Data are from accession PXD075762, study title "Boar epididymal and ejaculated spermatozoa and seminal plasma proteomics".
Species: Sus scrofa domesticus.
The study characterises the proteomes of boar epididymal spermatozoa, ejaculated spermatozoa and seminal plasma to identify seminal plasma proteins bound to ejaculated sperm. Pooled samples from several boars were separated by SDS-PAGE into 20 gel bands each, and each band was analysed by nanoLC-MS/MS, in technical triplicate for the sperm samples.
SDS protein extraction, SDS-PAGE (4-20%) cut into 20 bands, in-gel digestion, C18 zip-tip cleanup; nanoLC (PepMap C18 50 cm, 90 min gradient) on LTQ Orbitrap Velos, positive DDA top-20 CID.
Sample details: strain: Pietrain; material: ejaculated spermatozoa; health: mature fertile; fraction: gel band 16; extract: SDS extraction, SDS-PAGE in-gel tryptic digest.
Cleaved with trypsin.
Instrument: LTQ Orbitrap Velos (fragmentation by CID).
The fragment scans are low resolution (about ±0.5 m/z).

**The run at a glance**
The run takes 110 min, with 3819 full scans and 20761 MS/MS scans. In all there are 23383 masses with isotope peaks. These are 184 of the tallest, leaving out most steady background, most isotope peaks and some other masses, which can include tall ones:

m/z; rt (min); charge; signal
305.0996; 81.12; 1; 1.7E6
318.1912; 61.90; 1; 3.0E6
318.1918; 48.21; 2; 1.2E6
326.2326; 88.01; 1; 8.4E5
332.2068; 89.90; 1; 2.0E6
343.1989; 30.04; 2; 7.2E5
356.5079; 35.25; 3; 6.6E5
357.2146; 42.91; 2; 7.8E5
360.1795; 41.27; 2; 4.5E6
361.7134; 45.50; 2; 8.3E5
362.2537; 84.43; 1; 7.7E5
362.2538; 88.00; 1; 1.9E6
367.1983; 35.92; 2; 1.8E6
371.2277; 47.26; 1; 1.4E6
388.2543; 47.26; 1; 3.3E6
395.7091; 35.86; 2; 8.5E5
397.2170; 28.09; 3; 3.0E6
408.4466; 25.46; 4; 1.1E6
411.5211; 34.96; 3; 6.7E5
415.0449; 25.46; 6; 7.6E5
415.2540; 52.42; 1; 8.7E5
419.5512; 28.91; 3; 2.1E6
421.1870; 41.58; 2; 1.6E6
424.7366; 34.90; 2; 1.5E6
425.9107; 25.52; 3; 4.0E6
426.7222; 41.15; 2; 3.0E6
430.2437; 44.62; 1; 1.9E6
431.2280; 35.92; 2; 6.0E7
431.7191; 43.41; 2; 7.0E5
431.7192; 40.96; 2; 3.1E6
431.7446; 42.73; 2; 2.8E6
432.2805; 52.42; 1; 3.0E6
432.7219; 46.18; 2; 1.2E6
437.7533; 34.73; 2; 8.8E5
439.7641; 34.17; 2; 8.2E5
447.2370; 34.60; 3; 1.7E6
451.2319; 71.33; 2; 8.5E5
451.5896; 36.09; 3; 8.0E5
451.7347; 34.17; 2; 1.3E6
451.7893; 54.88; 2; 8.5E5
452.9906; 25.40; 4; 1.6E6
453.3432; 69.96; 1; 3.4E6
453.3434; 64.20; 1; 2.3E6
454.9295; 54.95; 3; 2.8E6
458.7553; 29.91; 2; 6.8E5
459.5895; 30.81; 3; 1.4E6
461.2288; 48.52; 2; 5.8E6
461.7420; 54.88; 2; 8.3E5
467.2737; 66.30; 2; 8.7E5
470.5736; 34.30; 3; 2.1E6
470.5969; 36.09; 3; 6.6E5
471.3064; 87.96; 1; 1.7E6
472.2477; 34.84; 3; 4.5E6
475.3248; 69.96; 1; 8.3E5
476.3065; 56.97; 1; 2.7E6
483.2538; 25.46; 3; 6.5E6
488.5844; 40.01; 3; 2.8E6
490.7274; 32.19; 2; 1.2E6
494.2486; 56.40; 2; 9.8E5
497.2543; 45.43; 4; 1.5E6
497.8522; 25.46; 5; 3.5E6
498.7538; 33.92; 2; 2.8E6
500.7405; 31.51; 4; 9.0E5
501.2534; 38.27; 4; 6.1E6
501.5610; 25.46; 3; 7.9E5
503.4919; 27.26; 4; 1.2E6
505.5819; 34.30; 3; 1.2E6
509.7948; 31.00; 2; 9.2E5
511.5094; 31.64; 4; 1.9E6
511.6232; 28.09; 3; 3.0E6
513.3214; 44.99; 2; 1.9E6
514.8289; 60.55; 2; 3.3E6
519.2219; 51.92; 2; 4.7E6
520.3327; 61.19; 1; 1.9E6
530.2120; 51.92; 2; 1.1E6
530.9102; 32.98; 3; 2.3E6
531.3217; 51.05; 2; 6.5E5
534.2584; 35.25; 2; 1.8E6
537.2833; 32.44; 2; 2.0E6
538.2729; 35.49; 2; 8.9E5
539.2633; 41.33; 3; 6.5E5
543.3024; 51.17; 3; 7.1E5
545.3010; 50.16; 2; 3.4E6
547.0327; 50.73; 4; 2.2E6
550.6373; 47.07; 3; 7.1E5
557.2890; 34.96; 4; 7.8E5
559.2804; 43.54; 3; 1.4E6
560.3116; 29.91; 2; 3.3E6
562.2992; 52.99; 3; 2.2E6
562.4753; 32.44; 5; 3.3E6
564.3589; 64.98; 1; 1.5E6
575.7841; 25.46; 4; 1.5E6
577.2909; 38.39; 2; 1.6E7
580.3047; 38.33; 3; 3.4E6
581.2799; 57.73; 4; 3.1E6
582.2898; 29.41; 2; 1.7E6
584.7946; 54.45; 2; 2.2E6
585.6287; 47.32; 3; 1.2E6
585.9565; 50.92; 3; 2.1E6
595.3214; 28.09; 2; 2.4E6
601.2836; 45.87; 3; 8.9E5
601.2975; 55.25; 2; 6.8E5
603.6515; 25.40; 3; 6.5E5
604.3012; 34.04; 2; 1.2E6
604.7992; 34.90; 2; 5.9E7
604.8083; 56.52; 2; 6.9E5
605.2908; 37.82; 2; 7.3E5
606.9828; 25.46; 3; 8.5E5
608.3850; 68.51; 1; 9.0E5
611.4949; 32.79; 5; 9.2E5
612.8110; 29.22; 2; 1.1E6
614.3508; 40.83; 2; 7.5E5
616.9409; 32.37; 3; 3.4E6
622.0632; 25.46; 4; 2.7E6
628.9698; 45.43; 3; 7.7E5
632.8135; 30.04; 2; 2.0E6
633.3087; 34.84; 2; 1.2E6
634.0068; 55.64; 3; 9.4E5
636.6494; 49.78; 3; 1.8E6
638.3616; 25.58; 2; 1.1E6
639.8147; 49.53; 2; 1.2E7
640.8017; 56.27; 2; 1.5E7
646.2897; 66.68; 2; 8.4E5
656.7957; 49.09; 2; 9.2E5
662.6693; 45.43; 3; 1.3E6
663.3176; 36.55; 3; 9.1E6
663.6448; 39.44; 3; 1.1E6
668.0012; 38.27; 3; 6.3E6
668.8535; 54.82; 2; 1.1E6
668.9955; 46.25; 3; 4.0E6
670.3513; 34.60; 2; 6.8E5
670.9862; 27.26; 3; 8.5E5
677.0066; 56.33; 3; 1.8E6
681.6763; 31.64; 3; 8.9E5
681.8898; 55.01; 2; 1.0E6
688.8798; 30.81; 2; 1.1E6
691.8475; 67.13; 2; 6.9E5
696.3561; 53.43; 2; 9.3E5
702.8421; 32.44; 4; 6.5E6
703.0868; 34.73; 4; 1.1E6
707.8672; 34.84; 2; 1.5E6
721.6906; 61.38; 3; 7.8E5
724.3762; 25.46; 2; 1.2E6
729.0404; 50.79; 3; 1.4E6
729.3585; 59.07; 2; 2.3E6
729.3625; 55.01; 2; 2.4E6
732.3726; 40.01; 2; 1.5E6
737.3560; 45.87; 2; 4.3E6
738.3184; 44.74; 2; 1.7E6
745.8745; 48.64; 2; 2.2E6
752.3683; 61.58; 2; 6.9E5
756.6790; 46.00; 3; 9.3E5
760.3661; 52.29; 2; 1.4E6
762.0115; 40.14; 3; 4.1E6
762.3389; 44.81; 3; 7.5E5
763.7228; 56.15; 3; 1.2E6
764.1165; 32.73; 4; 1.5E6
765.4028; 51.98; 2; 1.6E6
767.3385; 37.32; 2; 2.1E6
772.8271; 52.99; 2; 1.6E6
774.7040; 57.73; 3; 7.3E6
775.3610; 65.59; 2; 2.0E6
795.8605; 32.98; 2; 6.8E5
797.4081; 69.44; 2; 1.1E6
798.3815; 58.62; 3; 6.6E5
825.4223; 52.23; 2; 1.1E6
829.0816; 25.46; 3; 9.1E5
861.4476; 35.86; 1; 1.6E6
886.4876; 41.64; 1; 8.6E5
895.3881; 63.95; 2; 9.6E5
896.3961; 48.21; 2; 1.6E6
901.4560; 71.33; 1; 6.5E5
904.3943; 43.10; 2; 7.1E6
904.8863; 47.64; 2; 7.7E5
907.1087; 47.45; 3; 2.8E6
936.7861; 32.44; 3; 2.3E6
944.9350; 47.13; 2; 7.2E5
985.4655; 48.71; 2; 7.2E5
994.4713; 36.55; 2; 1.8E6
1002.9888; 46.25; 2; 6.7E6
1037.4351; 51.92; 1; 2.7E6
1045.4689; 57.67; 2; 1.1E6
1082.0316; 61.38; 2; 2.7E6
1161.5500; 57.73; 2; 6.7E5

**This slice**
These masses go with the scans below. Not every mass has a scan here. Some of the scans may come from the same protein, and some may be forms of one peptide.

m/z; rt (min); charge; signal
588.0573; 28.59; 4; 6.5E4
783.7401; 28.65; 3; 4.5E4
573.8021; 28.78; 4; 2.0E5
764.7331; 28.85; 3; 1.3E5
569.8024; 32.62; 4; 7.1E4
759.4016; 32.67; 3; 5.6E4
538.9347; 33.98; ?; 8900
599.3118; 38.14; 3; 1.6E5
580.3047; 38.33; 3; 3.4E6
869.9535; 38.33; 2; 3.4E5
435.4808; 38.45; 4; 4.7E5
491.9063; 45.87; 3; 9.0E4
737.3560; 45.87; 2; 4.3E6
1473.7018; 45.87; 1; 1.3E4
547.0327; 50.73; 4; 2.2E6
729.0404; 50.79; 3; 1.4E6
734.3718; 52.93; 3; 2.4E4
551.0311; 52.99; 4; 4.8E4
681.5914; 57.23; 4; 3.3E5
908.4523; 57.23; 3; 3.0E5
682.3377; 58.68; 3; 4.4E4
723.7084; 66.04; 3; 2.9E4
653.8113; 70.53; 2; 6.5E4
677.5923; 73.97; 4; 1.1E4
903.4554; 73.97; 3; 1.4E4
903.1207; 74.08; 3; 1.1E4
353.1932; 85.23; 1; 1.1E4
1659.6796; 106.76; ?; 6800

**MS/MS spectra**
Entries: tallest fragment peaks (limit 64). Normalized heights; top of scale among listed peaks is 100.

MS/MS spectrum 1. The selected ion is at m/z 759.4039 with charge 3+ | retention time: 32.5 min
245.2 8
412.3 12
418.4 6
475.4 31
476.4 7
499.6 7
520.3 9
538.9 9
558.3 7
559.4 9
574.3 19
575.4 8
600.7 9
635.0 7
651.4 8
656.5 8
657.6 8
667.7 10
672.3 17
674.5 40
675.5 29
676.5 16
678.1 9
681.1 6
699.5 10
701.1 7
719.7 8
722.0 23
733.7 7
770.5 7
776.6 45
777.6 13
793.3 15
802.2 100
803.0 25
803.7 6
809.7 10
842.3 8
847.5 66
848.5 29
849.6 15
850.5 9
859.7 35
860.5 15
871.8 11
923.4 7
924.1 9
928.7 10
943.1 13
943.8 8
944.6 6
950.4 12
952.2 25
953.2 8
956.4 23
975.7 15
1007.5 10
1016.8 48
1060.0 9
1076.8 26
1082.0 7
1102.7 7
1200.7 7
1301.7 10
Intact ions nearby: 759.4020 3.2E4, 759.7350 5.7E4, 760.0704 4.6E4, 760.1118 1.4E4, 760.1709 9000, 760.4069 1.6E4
Ranking:
1. LMEGKDPATTGVTKATTVGGVSR: 0.99
Source protein: Tubulin polymerization promoting protein family member 2 (TPPP2, A0A8D0QLY7)
Peak assignments: 418.4 y4+; 475.4 y5+ +G; 574.3 y6+ +V; 776.6 y8+ +TT; 847.5 y9+ +A; 975.7 y10+ +K; 1076.8 y11+ +T; 538.9 y11++; 667.7 y14++ +TGV; 802.2 y17++ +PAT; 859.7 y18++ +D; 952.2 y20++ +GK; 1016.8 y21++ +E; 722.0 y22+++ +M; 245.2 b2+ +LM; 559.4 b5+ +EGK; 674.5 b6+ +D; 842.3 b8+ +PA; 1200.7 b12+; 1301.7 b13+ +T; 651.4 b13++; 656.5 b6-H2O+; 476.4 y5+ 13C; 575.4 y6+ 13C; 777.6 y8+ 13C; 848.5 y9+ 13C

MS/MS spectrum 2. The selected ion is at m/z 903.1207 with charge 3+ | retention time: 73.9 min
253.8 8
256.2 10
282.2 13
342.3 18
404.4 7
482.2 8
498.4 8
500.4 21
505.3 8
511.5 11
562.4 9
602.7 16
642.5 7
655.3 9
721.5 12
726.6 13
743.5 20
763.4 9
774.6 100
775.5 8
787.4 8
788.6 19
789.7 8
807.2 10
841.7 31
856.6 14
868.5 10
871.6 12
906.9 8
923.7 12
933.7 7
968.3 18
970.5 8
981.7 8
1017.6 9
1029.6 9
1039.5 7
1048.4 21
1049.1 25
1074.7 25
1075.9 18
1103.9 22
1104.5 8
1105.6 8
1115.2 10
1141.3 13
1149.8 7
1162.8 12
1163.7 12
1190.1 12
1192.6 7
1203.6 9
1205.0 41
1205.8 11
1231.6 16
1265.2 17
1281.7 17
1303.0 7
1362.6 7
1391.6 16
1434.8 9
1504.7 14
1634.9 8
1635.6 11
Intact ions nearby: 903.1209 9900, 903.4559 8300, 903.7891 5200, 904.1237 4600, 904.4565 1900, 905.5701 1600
Ranking:
1. SPDEALENIYKLMEGKDPATTGVTK: 0.90
Source protein: Tubulin polymerization promoting protein family member 2 (TPPP2, A0A8D0QLY7)
Peak assignments: 404.4 y4+; 505.3 y5+ +T; 774.6 y8+ +PAT; 1017.6 y10+ +KD; 1074.7 y11+ +G; 1203.6 y12+ +E; 602.7 y12++; 788.6 y15++ +KLM; 1048.4 y19++; 1205.0 y22++ +EAL; 841.7 y23+++ +D; 500.4 b5+; 856.6 b8+ +LEN; 1504.7 b13+; 871.6 y9-H2O+; 282.2 b3-H2O+; 482.2 b5-H2O+; 775.5 y8+ 13C

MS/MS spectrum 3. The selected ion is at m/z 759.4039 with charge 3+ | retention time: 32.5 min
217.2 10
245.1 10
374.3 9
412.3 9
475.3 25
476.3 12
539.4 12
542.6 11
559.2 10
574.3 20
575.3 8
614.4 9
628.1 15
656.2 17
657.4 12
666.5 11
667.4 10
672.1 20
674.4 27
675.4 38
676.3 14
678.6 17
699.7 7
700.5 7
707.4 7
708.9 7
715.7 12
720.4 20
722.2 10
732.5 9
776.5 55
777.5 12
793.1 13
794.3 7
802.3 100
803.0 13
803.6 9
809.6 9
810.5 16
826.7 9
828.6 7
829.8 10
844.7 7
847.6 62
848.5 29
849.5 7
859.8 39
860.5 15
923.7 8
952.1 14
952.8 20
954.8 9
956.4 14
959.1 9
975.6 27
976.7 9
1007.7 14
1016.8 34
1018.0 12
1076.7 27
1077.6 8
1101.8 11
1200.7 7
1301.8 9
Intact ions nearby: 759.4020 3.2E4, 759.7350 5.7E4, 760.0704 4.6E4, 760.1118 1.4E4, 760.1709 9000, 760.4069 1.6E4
The same precursor as scan 1 and at about the same time. The peaks in common include scan 1's y8+, y9+, y10+, y11+, y17++, y18++, y20++ and y21++.
Ranking:
1. LMEGKDPATTGVTKATTVGGVSR: 0.99
Source protein: Tubulin polymerization promoting protein family member 2 (TPPP2, A0A8D0QLY7)
Peak assignments: 475.3 y5+; 574.3 y6+ +V; 675.4 y7+ +T; 776.5 y8+ +T; 847.6 y9+ +A; 975.6 y10+ +K; 1076.7 y11+ +T; 802.3 y17++; 859.8 y18++ +D; 923.7 y19++ +K; 952.1 y20++ +G; 1016.8 y21++ +E; 245.1 b2+ +LM; 374.3 b3+ +E; 559.2 b5+ +GK; 674.4 b6+ +D; 1200.7 b12+; 708.9 y15-H2O++; 217.2 a2+; 575.3 y6+ 13C; 676.3 y7+ 13C; 777.5 y8+ 13C; 848.5 y9+ 13C; 976.7 y10+ 13C; 1077.6 y11+ 13C

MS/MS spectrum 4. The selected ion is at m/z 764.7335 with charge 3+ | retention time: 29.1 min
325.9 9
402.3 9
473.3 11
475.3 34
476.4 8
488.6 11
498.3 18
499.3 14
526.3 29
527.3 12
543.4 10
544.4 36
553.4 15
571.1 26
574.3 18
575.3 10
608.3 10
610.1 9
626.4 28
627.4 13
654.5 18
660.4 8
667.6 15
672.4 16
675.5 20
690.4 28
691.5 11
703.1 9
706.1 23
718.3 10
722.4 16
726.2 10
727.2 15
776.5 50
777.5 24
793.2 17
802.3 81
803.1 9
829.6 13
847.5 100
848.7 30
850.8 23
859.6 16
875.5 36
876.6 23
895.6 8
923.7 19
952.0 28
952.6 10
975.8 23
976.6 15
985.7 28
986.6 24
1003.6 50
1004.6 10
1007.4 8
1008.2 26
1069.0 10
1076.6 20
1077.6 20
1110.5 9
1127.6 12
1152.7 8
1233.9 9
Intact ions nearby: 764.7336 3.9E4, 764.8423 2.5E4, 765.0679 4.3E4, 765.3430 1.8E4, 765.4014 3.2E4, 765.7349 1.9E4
Relative to scan 1, this peptide measures about 15.99 Da heavier. Shared peaks include that scan's y5+, y6+, y8+, y9+, y14++, y17++ and y18++. Moved by the same mass: scan 1's b6+ to 690.4.
Ranking:
1. LM[Oxidation]EGKDPATTGVTKATTVGGVSR: 0.99
Source protein: Tubulin polymerization promoting protein family member 2 (TPPP2, A0A8D0QLY7)
Peak assignments: 475.3 y5+; 574.3 y6+ +V; 675.5 y7+ +T; 776.5 y8+ +T; 847.5 y9+ +A; 667.6 y14++; 718.3 y15++ +T; 802.3 y17++ +PA; 859.6 y18++ +D; 923.7 y19++ +K; 690.4 b6+; 476.4 y5+ 13C; 691.5 b6+ 13C; 777.5 y8+ 13C; 848.7 y9+ 13C

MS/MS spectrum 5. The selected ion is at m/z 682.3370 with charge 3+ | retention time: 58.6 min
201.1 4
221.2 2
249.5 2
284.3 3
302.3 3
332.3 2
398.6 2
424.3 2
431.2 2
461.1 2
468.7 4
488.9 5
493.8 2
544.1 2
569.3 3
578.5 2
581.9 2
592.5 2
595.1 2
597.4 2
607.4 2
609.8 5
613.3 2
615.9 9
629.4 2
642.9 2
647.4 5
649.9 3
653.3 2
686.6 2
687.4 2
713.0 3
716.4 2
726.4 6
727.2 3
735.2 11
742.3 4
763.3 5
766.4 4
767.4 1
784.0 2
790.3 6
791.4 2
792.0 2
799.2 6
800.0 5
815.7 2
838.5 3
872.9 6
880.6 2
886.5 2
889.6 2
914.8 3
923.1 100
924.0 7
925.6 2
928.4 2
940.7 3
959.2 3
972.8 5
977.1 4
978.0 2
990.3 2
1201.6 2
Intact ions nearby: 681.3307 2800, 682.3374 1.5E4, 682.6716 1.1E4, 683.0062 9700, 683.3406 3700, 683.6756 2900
Ranking:
1. TVTFQQFQEAM[Dioxidation]KELGQK: 0.85
Source protein: Tubulin polymerization promoting protein family member 2 (TPPP2, A0A8D0QLY7)
Peak assignments: 468.7 y8++; 735.2 y12++; 799.2 y13++ +Q; 923.1 y15++ +TF; 615.9 y15+++; 201.1 b2+ +TV; 302.3 b3+ +T; 431.2 b4-H2O+

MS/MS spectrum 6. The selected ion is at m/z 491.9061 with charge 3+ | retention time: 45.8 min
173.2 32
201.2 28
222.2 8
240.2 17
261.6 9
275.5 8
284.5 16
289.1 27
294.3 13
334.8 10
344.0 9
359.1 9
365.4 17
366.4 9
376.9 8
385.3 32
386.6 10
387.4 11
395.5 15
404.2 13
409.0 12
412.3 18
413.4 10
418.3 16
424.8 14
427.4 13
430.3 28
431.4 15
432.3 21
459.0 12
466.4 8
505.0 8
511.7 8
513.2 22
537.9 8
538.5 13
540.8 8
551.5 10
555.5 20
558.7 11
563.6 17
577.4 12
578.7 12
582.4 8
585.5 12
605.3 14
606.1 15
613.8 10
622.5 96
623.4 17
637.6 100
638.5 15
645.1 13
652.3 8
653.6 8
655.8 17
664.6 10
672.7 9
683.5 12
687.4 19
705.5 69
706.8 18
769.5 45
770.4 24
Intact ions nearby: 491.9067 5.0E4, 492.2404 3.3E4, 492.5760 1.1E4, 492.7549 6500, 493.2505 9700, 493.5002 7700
Ranking:
1. TVTFQQFQEAM[Oxidation]K: 0.99
Source protein: Tubulin polymerization promoting protein family member 2 (TPPP2, A0A8D0QLY7)
Peak assignments: 294.3 y2+ +M[Oxidation]K; 365.4 y3+ +A; 622.5 y5+ +QE; 769.5 y6+ +F; 385.3 y6++; 637.6 y10++; 201.2 b2+ +TV; 577.4 b5+ +TFQ; 705.5 b6+ +Q; 555.5 b9++ +FQE; 664.6 b11++ +AM[Oxidation]; 173.2 a2+; 623.4 y5+ 13C; 770.4 y6+ 13C

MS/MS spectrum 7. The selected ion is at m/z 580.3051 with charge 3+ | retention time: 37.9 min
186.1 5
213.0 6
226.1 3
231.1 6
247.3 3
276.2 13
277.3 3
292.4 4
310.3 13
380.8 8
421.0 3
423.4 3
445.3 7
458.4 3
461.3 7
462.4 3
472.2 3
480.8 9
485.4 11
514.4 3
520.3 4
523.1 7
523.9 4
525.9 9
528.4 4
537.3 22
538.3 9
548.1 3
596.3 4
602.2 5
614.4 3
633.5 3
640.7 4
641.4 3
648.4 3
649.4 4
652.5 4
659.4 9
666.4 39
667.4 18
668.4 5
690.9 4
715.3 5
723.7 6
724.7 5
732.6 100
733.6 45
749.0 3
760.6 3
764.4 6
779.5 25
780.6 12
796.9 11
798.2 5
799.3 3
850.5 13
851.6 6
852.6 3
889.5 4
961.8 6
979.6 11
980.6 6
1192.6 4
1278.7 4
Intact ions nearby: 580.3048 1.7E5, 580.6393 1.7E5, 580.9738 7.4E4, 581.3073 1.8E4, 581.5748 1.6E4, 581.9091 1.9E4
Ranking:
1. FKGKSPDEALENIYK: 0.99
Source protein: Tubulin polymerization promoting protein family member 2 (TPPP2, A0A8D0QLY7)
Peak assignments: 310.3 y2+ +YK; 423.4 y3+ +I; 666.4 y5+ +EN; 779.5 y6+ +L; 850.5 y7+ +A; 979.6 y8+ +E; 596.3 y10++ +PD; 1278.7 y11+ +S; 732.6 y13++ +GK; 276.2 b2+ +FK; 461.3 b4+ +GK; 380.8 b7++ +SPD; 889.5 b8+ +E; 445.3 b8++; 480.8 b9++ +A; 648.4 y5-H2O+; 649.4 y5-NH3+; 537.3 y4+ or b10++; 667.4 y5+ 13C; 780.6 y6+ 13C; 851.6 y7+ 13C; 980.6 y8+ 13C

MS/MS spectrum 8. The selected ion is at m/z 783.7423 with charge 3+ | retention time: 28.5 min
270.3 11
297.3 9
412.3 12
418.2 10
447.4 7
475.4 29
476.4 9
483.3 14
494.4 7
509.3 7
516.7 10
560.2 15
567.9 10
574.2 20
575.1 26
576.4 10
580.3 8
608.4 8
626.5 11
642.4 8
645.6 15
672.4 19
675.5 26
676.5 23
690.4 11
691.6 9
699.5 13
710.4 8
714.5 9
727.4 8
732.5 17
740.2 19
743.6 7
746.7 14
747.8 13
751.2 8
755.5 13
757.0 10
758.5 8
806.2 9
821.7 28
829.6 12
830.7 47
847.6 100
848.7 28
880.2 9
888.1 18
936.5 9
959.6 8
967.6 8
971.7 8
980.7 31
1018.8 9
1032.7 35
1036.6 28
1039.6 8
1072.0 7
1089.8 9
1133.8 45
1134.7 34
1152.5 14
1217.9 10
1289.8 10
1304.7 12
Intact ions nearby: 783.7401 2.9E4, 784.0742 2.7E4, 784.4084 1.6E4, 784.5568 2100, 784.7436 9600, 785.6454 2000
Compared with scan 4, this peptide measures about 57.03 Da heavier. Recurring here: scan 4's b6+, y5+, y7+ and y9+. Shifted by that mass, divided by the ion's charge: scan 4's y15++ to 746.7, y17++ to 830.7, y18++ to 888.1.
Ranking:
1. LM[Oxidation]EGKDPATTGVTK[Carbamidomethyl]ATTVGGVSR: 0.90
Source protein: Tubulin polymerization promoting protein family member 2 (TPPP2, A0A8D0QLY7)
Peak assignments: 418.2 y4+; 475.4 y5+ +G; 675.5 y7+ +TV; 847.6 y9+ +AT; 1032.7 y10+ +K[Carbamidomethyl]; 1133.8 y11+ +T; 1289.8 y13+ +GV; 645.6 y13++; 746.7 y15++ +TT; 830.7 y17++ +PA; 888.1 y18++ +D; 980.7 y20++ +GK; 447.4 b4+; 690.4 b6+ +KD; 959.6 b9+ +PAT; 758.5 y8-H2O+; 672.4 b6-H2O+; 476.4 y5+ 13C; 848.7 y9+ 13C; 1134.7 y11+ 13C

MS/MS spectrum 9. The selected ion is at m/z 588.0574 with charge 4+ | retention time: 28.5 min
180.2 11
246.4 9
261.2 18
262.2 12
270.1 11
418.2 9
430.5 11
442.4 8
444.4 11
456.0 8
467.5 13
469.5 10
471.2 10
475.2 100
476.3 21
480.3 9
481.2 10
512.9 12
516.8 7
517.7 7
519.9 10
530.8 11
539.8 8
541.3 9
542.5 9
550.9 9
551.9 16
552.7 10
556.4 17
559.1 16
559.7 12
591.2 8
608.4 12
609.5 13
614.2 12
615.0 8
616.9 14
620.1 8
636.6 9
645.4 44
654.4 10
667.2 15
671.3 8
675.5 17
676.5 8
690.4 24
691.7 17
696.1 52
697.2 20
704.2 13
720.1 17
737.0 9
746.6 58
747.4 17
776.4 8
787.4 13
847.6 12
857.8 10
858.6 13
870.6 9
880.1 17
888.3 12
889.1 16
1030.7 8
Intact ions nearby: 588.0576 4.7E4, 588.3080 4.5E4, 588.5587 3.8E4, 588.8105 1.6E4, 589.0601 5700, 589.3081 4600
Same neutral mass as scan 8, at another charge and at about the same time. The peaks in common include scan 8's b6+, y4+, y5+, y7+, y9+, y13++ and y15++.
Ranking:
1. LM[Oxidation]EGKDPATTGVTK[Carbamidomethyl]ATTVGGVSR: 0.90
Source protein: Tubulin polymerization promoting protein family member 2 (TPPP2, A0A8D0QLY7)
Peak assignments: 262.2 y2+ +SR; 418.2 y4+ +GV; 475.2 y5+ +G; 675.5 y7+ +TV; 776.4 y8+ +T; 847.6 y9+ +A; 516.8 y10++ +K[Carbamidomethyl]; 616.9 y12++ +VT; 645.4 y13++ +G; 696.1 y14++ +T; 746.6 y15++ +T; 261.2 b2+ +LM[Oxidation]; 690.4 b6+; 858.6 b8+ +PA; 480.3 b9++ +T; 530.8 b10++ +T; 556.4 y6-H2O+; 787.4 b7+ or b15++; 476.3 y5+ 13C; 676.5 y7+ 13C

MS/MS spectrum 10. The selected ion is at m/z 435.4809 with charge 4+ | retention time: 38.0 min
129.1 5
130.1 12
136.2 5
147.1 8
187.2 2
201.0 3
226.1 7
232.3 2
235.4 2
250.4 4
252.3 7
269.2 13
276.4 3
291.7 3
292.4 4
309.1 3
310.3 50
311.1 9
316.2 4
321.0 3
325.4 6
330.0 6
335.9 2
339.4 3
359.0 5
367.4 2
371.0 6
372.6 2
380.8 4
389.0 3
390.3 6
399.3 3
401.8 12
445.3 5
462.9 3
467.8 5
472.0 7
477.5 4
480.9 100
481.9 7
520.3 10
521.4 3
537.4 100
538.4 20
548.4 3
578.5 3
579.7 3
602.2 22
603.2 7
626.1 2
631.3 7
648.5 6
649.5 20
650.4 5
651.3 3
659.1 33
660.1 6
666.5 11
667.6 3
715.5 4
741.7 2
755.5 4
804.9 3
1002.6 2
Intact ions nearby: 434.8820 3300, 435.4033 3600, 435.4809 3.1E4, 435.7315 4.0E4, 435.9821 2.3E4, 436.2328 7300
The same neutral mass as scan 7, at another charge and at about the same time. The peaks in common include that scan's b2+, b7++, b8++, b9++, y2+ and y5+.
Ranking:
1. FKGKSPDEALENIYK: 0.99
Source protein: Tubulin polymerization promoting protein family member 2 (TPPP2, A0A8D0QLY7)
Peak assignments: 147.1 y1+ +K; 310.3 y2+ +Y; 537.4 y4+ +NI; 269.2 y4++; 666.5 y5+ +E; 276.4 b2+ +FK; 548.4 b5+ +GKS; 380.8 b7++ +PD; 445.3 b8++ +E; 480.9 b9++ +A; 602.2 b11++ +LE; 401.8 b11+++; 659.1 b12++ +N; 715.5 b13++ +I; 130.1 y1-NH3+; 649.5 y5-NH3+; 316.2 b3-NH3+; 520.3 y4-NH3+ or a5+; 136.2 immonium Y; 538.4 y4+ 13C; 650.4 y5-NH3+ 13C; 667.6 y5+ 13C

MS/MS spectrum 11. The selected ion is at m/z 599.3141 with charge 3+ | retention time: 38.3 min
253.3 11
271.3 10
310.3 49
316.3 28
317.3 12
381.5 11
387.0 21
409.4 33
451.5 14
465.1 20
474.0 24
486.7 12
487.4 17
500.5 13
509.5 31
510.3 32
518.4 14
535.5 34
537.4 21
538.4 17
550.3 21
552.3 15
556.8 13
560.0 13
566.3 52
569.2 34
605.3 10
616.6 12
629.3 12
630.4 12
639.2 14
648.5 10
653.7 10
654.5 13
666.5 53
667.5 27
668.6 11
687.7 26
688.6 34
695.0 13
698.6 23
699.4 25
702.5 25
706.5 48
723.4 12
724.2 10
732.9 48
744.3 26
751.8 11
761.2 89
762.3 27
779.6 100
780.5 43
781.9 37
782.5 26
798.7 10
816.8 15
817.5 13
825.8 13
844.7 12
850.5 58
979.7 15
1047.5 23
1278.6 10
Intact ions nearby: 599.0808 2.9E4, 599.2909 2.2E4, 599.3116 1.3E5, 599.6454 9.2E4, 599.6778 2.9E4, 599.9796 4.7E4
Relative to scan 10, the neutral mass is about 57.03 Da heavier. Recurring here: scan 10's y2+, y4+ and y5+. Shifted by that mass, divided by the ion's charge: scan 10's b5+ to 605.3, b7++ to 409.4, b8++ to 474.0, b9++ to 509.5, b12++ to 687.7.
Ranking:
1. FKGK[Carbamidomethyl]SPDEALENIYK: 0.55
2. FK[Carbamidomethyl]GKSPDEALENIYK: 0.15
Localization is not certain.
Source protein: Tubulin polymerization promoting protein family member 2 (TPPP2, A0A8D0QLY7), if the peptide is right
Peak assignments (top candidate): 310.3 y2+ +YK; 537.4 y4+ +NI; 666.5 y5+ +E; 779.6 y6+ +L; 850.5 y7+ +A; 979.7 y8+ +E; 1278.6 y11+ +SPD; 761.2 y13++ +GK[Carbamidomethyl]; 518.4 b4+; 605.3 b5+ +S; 702.5 b6+ +P; 409.4 b7++ +D; 474.0 b8++ +E; 509.5 b9++ +A; 566.3 b10++ +L; 687.7 b12++ +EN; 744.3 b13++ +I; 825.8 b14++ +Y; 648.5 y5-H2O+; 316.3 b3-NH3+ or b8+++; 667.5 y5+ 13C; 780.5 y6+ 13C

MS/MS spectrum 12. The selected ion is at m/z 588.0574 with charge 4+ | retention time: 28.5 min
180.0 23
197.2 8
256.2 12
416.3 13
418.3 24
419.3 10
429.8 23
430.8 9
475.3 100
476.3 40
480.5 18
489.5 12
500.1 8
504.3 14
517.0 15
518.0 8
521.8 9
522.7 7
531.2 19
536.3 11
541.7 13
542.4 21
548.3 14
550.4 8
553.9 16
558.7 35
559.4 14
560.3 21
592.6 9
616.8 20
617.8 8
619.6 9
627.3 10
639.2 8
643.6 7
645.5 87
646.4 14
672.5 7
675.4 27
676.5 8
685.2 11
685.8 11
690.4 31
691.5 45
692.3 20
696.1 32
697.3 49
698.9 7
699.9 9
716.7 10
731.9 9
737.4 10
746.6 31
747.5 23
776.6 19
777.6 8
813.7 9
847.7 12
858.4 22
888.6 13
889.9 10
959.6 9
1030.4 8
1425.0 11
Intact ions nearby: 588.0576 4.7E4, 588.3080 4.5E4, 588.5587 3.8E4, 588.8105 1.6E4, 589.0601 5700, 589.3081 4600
The same precursor as scan 9 and at about the same time. Shared peaks include scan 9's y4+, y5+, y7+, y10++, y12++, y13++, y14++ and y15++.
Ranking:
1. LM[Oxidation]EGKDPATTGVTK[Carbamidomethyl]ATTVGGVSR: 0.85
Source protein: Tubulin polymerization promoting protein family member 2 (TPPP2, A0A8D0QLY7)
Peak assignments: 418.3 y4+; 475.3 y5+ +G; 675.4 y7+ +TV; 517.0 y10++ +K[Carbamidomethyl]AT; 616.8 y12++ +VT; 645.5 y13++ +G; 696.1 y14++ +T; 746.6 y15++ +T; 697.3 y21+++; 690.4 b6+; 858.4 b8+ +PA; 429.8 b8++; 959.6 b9+ +T; 480.5 b9++; 737.4 y15-H2O++; 672.5 b6-H2O+; 550.4 b11-H2O++; 521.8 y16+++ or b10-H2O++; 476.3 y5+ 13C; 676.5 y7+ 13C

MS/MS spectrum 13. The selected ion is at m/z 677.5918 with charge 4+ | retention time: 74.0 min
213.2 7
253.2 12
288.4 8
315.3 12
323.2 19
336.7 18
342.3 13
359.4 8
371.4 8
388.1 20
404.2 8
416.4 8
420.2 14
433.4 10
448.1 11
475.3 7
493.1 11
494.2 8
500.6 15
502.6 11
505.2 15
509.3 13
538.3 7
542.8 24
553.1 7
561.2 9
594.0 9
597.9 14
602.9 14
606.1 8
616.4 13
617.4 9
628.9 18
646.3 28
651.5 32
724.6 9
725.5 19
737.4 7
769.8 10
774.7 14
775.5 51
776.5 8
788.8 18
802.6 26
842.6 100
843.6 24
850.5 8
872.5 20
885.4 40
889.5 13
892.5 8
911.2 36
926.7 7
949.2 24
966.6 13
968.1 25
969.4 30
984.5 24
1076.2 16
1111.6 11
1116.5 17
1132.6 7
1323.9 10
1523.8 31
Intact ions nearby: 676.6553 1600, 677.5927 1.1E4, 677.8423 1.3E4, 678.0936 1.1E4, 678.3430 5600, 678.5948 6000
Same neutral mass as scan 2, at another charge and at about the same time. The peaks in common include scan 2's y4+, y5+ and y15++.
Ranking:
1. SPDEALENIYKLMEGKDPATTGVTK: 0.90
Source protein: Tubulin polymerization promoting protein family member 2 (TPPP2, A0A8D0QLY7)
Peak assignments: 404.2 y4+; 505.2 y5+ +T; 253.2 y5++; 606.1 y6+ +T; 889.5 y9+ +DPA; 509.3 y10++ +K; 724.6 y14++; 788.8 y15++ +K; 926.7 y17++ +IY; 969.4 b9+; 1132.6 b10+ +Y

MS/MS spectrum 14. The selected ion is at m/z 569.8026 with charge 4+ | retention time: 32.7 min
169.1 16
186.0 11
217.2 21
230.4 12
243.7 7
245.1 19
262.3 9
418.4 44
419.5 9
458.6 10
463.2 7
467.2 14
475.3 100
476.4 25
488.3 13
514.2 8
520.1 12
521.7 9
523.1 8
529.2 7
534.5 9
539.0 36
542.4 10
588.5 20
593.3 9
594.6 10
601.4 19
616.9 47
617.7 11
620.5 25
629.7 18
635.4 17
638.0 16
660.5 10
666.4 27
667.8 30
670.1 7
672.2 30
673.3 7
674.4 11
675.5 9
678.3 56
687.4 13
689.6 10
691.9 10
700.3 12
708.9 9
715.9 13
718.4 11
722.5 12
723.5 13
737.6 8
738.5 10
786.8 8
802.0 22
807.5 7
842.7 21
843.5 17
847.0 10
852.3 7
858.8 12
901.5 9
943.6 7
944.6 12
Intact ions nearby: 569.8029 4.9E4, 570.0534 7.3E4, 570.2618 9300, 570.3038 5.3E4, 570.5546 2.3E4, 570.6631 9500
The same neutral mass as scan 1, at another charge and at about the same time. Recurring here: that scan's b2+, b6+, y4+, y5+, y11++ and y14++.
Ranking:
1. LMEGKDPATTGVTKATTVGGVSR: 0.99
Source protein: Tubulin polymerization promoting protein family member 2 (TPPP2, A0A8D0QLY7)
Peak assignments: 262.3 y2+ +SR; 418.4 y4+ +GV; 475.3 y5+ +G; 539.0 y11++; 588.5 y12++ +V; 616.9 y13++ +G; 667.8 y14++ +T; 678.3 y21+++; 245.1 b2+ +LM; 674.4 b6+; 943.6 b9+ +PAT; 852.3 b17++; 901.5 b18++ +V; 217.2 a2+; 542.4 b5-NH3+ or b11-H2O++; 419.5 y4+ 13C; 476.4 y5+ 13C

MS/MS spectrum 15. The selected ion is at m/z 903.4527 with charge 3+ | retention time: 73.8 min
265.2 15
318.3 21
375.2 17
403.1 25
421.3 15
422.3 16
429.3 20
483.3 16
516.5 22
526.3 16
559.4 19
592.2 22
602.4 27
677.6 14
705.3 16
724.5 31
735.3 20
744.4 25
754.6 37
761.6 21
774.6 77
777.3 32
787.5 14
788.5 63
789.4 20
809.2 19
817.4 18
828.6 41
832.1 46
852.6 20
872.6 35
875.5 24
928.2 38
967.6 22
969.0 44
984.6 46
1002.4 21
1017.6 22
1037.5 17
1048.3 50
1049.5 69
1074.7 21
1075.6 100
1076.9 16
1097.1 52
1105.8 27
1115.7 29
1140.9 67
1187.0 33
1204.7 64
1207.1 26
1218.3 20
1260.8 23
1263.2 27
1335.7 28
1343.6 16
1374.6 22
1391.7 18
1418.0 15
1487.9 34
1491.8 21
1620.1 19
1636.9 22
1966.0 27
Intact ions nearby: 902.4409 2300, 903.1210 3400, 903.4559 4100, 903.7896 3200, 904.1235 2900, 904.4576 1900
Ranking:
1. SPDEALENIYKLMEGKDPATTGVTK with an M+1 precursor: 0.95
Source protein: Tubulin polymerization promoting protein family member 2 (TPPP2, A0A8D0QLY7)
Peak assignments: 774.6 y8+; 1017.6 y10+ +KD; 1074.7 y11+ +G; 602.4 y12++ +E; 724.5 y14++ +LM; 788.5 y15++ +K; 526.3 y15+++; 1966.0 y18+ +NIY; 1048.3 y19++ +E; 1204.7 y22++ +EAL; 429.3 b4+; 1260.8 b11+; 817.4 b14++ +LME; 967.6 b17++ +GKD; 735.3 b20+++ +PAT

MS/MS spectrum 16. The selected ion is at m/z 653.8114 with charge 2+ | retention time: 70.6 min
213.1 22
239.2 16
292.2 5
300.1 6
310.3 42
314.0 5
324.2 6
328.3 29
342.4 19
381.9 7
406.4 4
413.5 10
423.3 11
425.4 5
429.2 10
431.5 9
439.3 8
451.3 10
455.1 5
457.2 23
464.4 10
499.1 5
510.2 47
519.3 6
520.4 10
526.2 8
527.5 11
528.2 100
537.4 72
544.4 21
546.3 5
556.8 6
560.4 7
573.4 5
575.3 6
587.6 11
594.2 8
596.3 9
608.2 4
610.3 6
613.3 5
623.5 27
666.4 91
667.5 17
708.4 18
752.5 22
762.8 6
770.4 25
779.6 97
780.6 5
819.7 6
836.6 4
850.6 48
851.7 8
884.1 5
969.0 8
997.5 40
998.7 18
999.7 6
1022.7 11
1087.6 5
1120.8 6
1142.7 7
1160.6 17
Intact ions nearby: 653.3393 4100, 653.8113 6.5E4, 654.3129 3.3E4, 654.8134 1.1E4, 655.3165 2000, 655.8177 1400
Relative to scan 7, the neutral mass is about 432.29 Da lighter. Shared peaks include scan 7's y2+, y3+, y5+, y6+, y7+ and y10++. Shifted by that mass: scan 7's b8+ to 457.2 (b4+ here).
Ranking:
1. [Formyl]-SPDEALENIYK: 0.90
Source protein: Tubulin polymerization promoting protein family member 2 (TPPP2, A0A8D0QLY7)
Peak assignments: 310.3 y2+ +YK; 423.3 y3+ +I; 537.4 y4+ +N; 666.4 y5+ +E; 779.6 y6+ +L; 850.6 y7+ +A; 596.3 y10++ +PDE; 213.1 b2+ +[Formyl]-SP; 328.3 b3+ +D; 457.2 b4+ +E; 528.2 b5+ +A; 770.4 b7+ +LE; 997.5 b9+ +NI; 1160.6 b10+ +Y; 292.2 y2-H2O+; 520.4 y4-NH3+; 587.6 y10-H2O++; 439.3 b4-H2O+; 510.2 b5-H2O+; 752.5 b7-H2O+; 300.1 a3+; 429.2 a4+; 613.3 a6+; 667.5 y5+ 13C; 780.6 y6+ 13C; 851.7 y7+ 13C

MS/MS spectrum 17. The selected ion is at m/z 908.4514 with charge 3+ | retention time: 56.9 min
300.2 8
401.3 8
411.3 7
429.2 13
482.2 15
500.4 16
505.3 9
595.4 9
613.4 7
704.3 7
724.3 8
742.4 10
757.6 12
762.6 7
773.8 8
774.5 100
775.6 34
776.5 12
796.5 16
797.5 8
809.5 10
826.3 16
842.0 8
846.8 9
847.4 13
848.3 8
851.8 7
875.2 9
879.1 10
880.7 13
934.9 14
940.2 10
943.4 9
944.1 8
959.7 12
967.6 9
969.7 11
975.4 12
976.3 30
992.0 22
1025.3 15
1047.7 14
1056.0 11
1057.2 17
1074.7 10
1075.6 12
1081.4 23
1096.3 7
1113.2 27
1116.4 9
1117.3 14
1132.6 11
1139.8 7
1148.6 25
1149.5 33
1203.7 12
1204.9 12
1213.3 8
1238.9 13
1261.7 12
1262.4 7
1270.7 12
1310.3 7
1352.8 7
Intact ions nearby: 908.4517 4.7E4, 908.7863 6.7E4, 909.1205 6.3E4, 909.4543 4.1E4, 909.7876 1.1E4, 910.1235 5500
Against scan 2, this peptide measures about 15.99 Da heavier. Recurring here: scan 2's b5+, y5+, y8+, y11+ and y12+. Moved by the same mass, divided by the ion's charge: that scan's y15++ to 796.5, y19++ to 1056.0, y23+++ to 847.4.
Ranking:
1. SPDEALENIYKLM[Oxidation]EGKDPATTGVTK: 0.99
Source protein: Tubulin polymerization promoting protein family member 2 (TPPP2, A0A8D0QLY7)
Peak assignments: 505.3 y5+; 774.5 y8+ +PAT; 1074.7 y11+ +GKD; 1203.7 y12+ +E; 796.5 y15++ +KLM[Oxidation]; 934.9 y17++ +IY; 992.0 y18++ +N; 1056.0 y19++ +E; 847.4 y23+++; 300.2 b3+ +SPD; 429.2 b4+ +E; 500.4 b5+ +A; 613.4 b6+ +L; 742.4 b7+ +E; 969.7 b9+ +NI; 1132.6 b10+ +Y; 975.4 b17++; 1238.9 b23++; 826.3 b23+++; 411.3 b4-H2O+; 482.2 b5-H2O+; 595.4 b6-H2O+; 724.3 b7-H2O+; 401.3 a4+; 775.6 y8+ 13C

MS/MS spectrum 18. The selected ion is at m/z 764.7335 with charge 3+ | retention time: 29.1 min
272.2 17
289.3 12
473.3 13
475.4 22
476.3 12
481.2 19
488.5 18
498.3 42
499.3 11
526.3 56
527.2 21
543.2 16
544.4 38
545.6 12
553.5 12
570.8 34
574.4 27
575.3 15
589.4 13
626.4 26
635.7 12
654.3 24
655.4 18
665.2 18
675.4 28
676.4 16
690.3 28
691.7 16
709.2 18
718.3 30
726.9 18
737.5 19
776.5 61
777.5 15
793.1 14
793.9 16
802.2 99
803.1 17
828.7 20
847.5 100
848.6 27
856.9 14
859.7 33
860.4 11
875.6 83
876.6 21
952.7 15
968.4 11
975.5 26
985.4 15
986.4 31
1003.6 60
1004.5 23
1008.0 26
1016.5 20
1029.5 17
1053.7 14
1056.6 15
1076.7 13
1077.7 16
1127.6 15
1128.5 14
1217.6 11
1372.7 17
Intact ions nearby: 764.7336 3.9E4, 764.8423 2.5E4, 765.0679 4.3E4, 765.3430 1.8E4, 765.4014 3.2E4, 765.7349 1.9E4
Same precursor as scan 4 and at about the same time. The peaks in common include scan 4's y5+, y6+, y7+, y8+, y9+, y15++, y17++ and y18++.
Ranking:
1. LM[Oxidation]EGKDPATTGVTKATTVGGVSR: 0.99
Source protein: Tubulin polymerization promoting protein family member 2 (TPPP2, A0A8D0QLY7)
Peak assignments: 475.4 y5+; 574.4 y6+ +V; 675.4 y7+ +T; 776.5 y8+ +T; 847.5 y9+ +A; 975.5 y10+ +K; 488.5 y10++; 1076.7 y11+ +T; 718.3 y15++; 802.2 y17++ +PA; 859.7 y18++ +D; 690.3 b6+; 793.1 y17-H2O++; 676.4 y7+ 13C; 777.5 y8+ 13C; 848.6 y9+ 13C

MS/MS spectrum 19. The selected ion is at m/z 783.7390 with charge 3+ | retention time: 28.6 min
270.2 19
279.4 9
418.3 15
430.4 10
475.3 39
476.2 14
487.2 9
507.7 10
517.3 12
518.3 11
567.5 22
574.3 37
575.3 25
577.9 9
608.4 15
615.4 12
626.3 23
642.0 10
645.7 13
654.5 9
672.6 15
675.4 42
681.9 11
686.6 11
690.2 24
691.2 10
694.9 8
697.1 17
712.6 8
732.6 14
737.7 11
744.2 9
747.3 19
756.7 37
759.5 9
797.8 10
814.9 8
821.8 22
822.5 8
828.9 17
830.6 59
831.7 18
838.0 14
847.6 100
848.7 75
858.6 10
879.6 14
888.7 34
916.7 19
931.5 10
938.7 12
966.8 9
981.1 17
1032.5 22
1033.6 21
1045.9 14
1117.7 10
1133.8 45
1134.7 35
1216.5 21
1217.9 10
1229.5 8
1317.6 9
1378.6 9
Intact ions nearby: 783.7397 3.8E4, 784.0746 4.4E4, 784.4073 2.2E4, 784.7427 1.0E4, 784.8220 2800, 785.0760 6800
The same neutral mass as scan 9, in a different charge state and at about the same time. Shared peaks include that scan's b6+, y4+, y5+, y7+, y9+ and y13++.
Ranking:
1. LM[Oxidation]EGKDPATTGVTK[Carbamidomethyl]ATTVGGVSR: 0.90
Source protein: Tubulin polymerization promoting protein family member 2 (TPPP2, A0A8D0QLY7)
Peak assignments: 418.3 y4+; 475.3 y5+ +G; 574.3 y6+ +V; 675.4 y7+ +T; 847.6 y9+ +AT; 1032.5 y10+ +K[Carbamidomethyl]; 567.5 y11++ +T; 645.7 y13++ +GV; 830.6 y17++; 690.2 b6+; 1216.5 b12+; 1317.6 b13+ +T; 838.0 b16++ +K[Carbamidomethyl]AT; 888.7 b17++ +T; 966.8 b19++ +VG; 828.9 b16-H2O++; 476.2 y5+ 13C; 691.2 b6+ 13C

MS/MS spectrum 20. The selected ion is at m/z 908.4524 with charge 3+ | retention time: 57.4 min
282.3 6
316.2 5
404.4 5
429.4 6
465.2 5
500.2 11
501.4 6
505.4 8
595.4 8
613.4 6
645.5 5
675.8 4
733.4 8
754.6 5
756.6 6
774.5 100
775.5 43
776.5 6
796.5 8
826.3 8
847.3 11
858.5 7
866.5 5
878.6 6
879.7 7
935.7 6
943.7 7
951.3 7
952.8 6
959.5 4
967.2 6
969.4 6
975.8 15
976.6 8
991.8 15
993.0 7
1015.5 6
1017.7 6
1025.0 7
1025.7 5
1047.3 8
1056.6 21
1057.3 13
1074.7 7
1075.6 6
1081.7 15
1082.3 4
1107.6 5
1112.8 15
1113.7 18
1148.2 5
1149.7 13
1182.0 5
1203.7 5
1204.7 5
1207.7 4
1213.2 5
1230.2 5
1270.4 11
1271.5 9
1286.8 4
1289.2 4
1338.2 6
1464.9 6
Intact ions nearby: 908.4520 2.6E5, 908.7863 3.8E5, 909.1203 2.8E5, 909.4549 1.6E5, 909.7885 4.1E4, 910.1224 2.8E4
The same precursor as scan 17. Shared peaks include scan 17's b23+++, y5+, y8+, y11+, y12+, y15++, y18++ and y23+++.
Ranking:
1. SPDEALENIYKLM[Oxidation]EGKDPATTGVTK: 0.99
Source protein: Tubulin polymerization promoting protein family member 2 (TPPP2, A0A8D0QLY7)
Peak assignments: 404.4 y4+; 505.4 y5+ +T; 774.5 y8+ +PAT; 1017.7 y10+ +KD; 1074.7 y11+ +G; 1203.7 y12+ +E; 675.8 y13++ +M[Oxidation]; 796.5 y15++ +KL; 991.8 y18++ +NIY; 1112.8 y20++ +LE; 1148.2 y21++ +A; 1270.4 y23++ +DE; 847.3 y23+++; 500.2 b5+; 613.4 b6+ +L; 969.4 b9+ +ENI; 975.8 b17++; 826.3 b23+++; 1289.2 b24++ +T; 595.4 b6-H2O+; 775.5 y8+ 13C

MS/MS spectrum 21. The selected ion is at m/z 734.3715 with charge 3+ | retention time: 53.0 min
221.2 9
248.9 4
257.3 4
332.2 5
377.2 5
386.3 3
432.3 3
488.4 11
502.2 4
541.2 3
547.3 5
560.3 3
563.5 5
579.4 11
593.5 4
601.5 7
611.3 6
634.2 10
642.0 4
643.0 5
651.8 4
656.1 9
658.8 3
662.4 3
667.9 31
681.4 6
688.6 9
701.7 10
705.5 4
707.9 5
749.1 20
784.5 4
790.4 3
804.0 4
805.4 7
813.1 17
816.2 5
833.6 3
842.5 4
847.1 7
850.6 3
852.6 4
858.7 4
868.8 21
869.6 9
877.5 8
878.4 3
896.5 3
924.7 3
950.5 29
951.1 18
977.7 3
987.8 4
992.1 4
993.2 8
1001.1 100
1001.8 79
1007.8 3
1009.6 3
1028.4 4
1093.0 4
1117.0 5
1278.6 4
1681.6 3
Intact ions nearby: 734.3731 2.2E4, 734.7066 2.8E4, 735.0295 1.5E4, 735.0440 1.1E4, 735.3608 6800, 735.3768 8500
Against scan 5, the neutral mass is about 156.10 Da heavier. Shifted by that mass, divided by the ion's charge: scan 5's y12++ to 813.1 (y13++ here), y15++ to 1001.1 (y16++ here), y15+++ to 667.9 (y16+++ here).
Ranking:
1. TVTFQQFQEAM[Dioxidation]KELGQKR: 0.85
Source protein: Tubulin polymerization promoting protein family member 2 (TPPP2, A0A8D0QLY7)
Peak assignments: 488.4 y4+; 601.5 y5+ +L; 858.7 y7+ +KE; 611.3 y10++ +EAM[Dioxidation]; 749.1 y12++ +FQ; 813.1 y13++ +Q; 634.2 y15+++ +FQ; 1001.1 y16++ +T; 667.9 y16+++; 705.5 b6+; 852.6 b7+ +F; 804.0 y13-H2O++; 868.8 y14-NH3++; 992.1 y16-H2O++; 560.3 b5-NH3+; 579.4 y14-H2O+++ or y14-NH3+++

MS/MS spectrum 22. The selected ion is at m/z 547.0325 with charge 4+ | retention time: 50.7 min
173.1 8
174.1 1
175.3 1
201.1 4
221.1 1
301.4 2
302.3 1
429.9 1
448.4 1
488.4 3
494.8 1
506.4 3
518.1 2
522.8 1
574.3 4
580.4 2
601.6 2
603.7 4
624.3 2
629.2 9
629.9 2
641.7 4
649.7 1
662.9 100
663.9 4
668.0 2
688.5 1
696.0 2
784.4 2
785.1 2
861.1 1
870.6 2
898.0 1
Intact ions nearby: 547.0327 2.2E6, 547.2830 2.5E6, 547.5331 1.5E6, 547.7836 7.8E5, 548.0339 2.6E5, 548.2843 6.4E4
Ranking:
1. TVTFQQFQEAM[Oxidation]KELGQKR: 0.90
Source protein: Tubulin polymerization promoting protein family member 2 (TPPP2, A0A8D0QLY7)
Peak assignments: 488.4 y4+; 301.4 y5++ +L; 603.7 y10++; 201.1 b2+ +TV; 173.1 a2+

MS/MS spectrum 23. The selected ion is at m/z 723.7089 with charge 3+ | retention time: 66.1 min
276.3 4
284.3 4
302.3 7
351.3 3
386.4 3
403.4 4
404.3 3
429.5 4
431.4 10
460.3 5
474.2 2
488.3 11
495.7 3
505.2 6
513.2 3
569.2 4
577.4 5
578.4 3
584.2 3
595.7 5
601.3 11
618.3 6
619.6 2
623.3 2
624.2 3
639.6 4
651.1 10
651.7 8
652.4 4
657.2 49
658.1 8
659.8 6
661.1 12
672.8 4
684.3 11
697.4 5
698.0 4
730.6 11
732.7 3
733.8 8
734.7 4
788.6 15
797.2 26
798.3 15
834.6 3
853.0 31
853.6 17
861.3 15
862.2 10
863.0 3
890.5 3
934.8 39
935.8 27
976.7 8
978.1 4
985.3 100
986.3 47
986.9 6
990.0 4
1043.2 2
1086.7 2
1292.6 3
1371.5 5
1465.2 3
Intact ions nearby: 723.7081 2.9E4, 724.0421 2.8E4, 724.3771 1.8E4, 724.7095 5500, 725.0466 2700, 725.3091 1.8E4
Against scan 21, the neutral mass is about 31.99 Da lighter. Recurring here: scan 21's y4+ and y5+. Moved by the same mass, divided by the ion's charge: scan 21's y10++ to 595.7, y13++ to 797.2, y16++ to 985.3.
Ranking:
1. TVTFQQFQEAMKELGQKR: 0.99
Source protein: Tubulin polymerization promoting protein family member 2 (TPPP2, A0A8D0QLY7)
Peak assignments: 431.4 y3+ +QKR; 488.3 y4+ +G; 601.3 y5+ +L; 730.6 y6+ +E; 595.7 y10++; 797.2 y13++ +QFQ; 934.8 y15++ +FQ; 985.3 y16++ +T; 302.3 b3+ +TVT; 577.4 b5+ +FQ; 684.3 y17-H2O+++; 284.3 b3-H2O+; 861.3 y14++ or b15-H2O++

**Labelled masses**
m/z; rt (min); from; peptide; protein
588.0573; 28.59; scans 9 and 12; LM[Oxidation]EGKDPATTGVTK[Carbamidomethyl]ATTVGGVSR; TPPP2
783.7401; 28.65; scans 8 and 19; LM[Oxidation]EGKDPATTGVTK[Carbamidomethyl]ATTVGGVSR; TPPP2
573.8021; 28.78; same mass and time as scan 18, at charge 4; LM[Oxidation]EGKDPATTGVTKATTVGGVSR; TPPP2
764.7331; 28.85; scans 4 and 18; LM[Oxidation]EGKDPATTGVTKATTVGGVSR; TPPP2
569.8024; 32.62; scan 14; LMEGKDPATTGVTKATTVGGVSR; TPPP2
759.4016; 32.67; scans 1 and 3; LMEGKDPATTGVTKATTVGGVSR; TPPP2
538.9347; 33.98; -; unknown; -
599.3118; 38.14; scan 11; FKGK[Carbamidomethyl]SPDEALENIYK (uncertain); TPPP2, if the peptide is right
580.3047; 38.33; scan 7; FKGKSPDEALENIYK; TPPP2
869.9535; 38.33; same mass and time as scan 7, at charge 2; FKGKSPDEALENIYK; TPPP2
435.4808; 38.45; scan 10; FKGKSPDEALENIYK; TPPP2
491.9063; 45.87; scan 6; TVTFQQFQEAM[Oxidation]K; TPPP2
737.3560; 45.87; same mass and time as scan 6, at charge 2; TVTFQQFQEAM[Oxidation]K; TPPP2
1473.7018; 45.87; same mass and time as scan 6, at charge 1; TVTFQQFQEAM[Oxidation]K; TPPP2
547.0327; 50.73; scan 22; TVTFQQFQEAM[Oxidation]KELGQKR; TPPP2
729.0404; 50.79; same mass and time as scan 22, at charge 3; TVTFQQFQEAM[Oxidation]KELGQKR; TPPP2
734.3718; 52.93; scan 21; TVTFQQFQEAM[Dioxidation]KELGQKR; TPPP2
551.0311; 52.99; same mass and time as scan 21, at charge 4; TVTFQQFQEAM[Dioxidation]KELGQKR; TPPP2
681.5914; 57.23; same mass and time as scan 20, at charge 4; SPDEALENIYKLM[Oxidation]EGKDPATTGVTK; TPPP2
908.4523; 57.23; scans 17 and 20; SPDEALENIYKLM[Oxidation]EGKDPATTGVTK; TPPP2
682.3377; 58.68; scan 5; TVTFQQFQEAM[Dioxidation]KELGQK; TPPP2
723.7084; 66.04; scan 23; TVTFQQFQEAMKELGQKR; TPPP2
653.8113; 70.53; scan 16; [Formyl]-SPDEALENIYK; TPPP2
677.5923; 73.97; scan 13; SPDEALENIYKLMEGKDPATTGVTK; TPPP2
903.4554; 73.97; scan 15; SPDEALENIYKLMEGKDPATTGVTK with an M+1 precursor; TPPP2
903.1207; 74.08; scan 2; SPDEALENIYKLMEGKDPATTGVTK; TPPP2
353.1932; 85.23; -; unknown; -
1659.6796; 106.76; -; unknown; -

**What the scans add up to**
- Scans 1, 2, 3, 4, 5, 6, 7, 8, 9, 10, 12, 13, 14, 15, 16, 17, 18, 19, 20, 21, 22 and 23: 7 peptides of Tubulin polymerization promoting protein family member 2 (TPPP2, A0A8D0QLY7). These scans cover residues 64-119 of its 171 residues. Scan 11 may belong here too.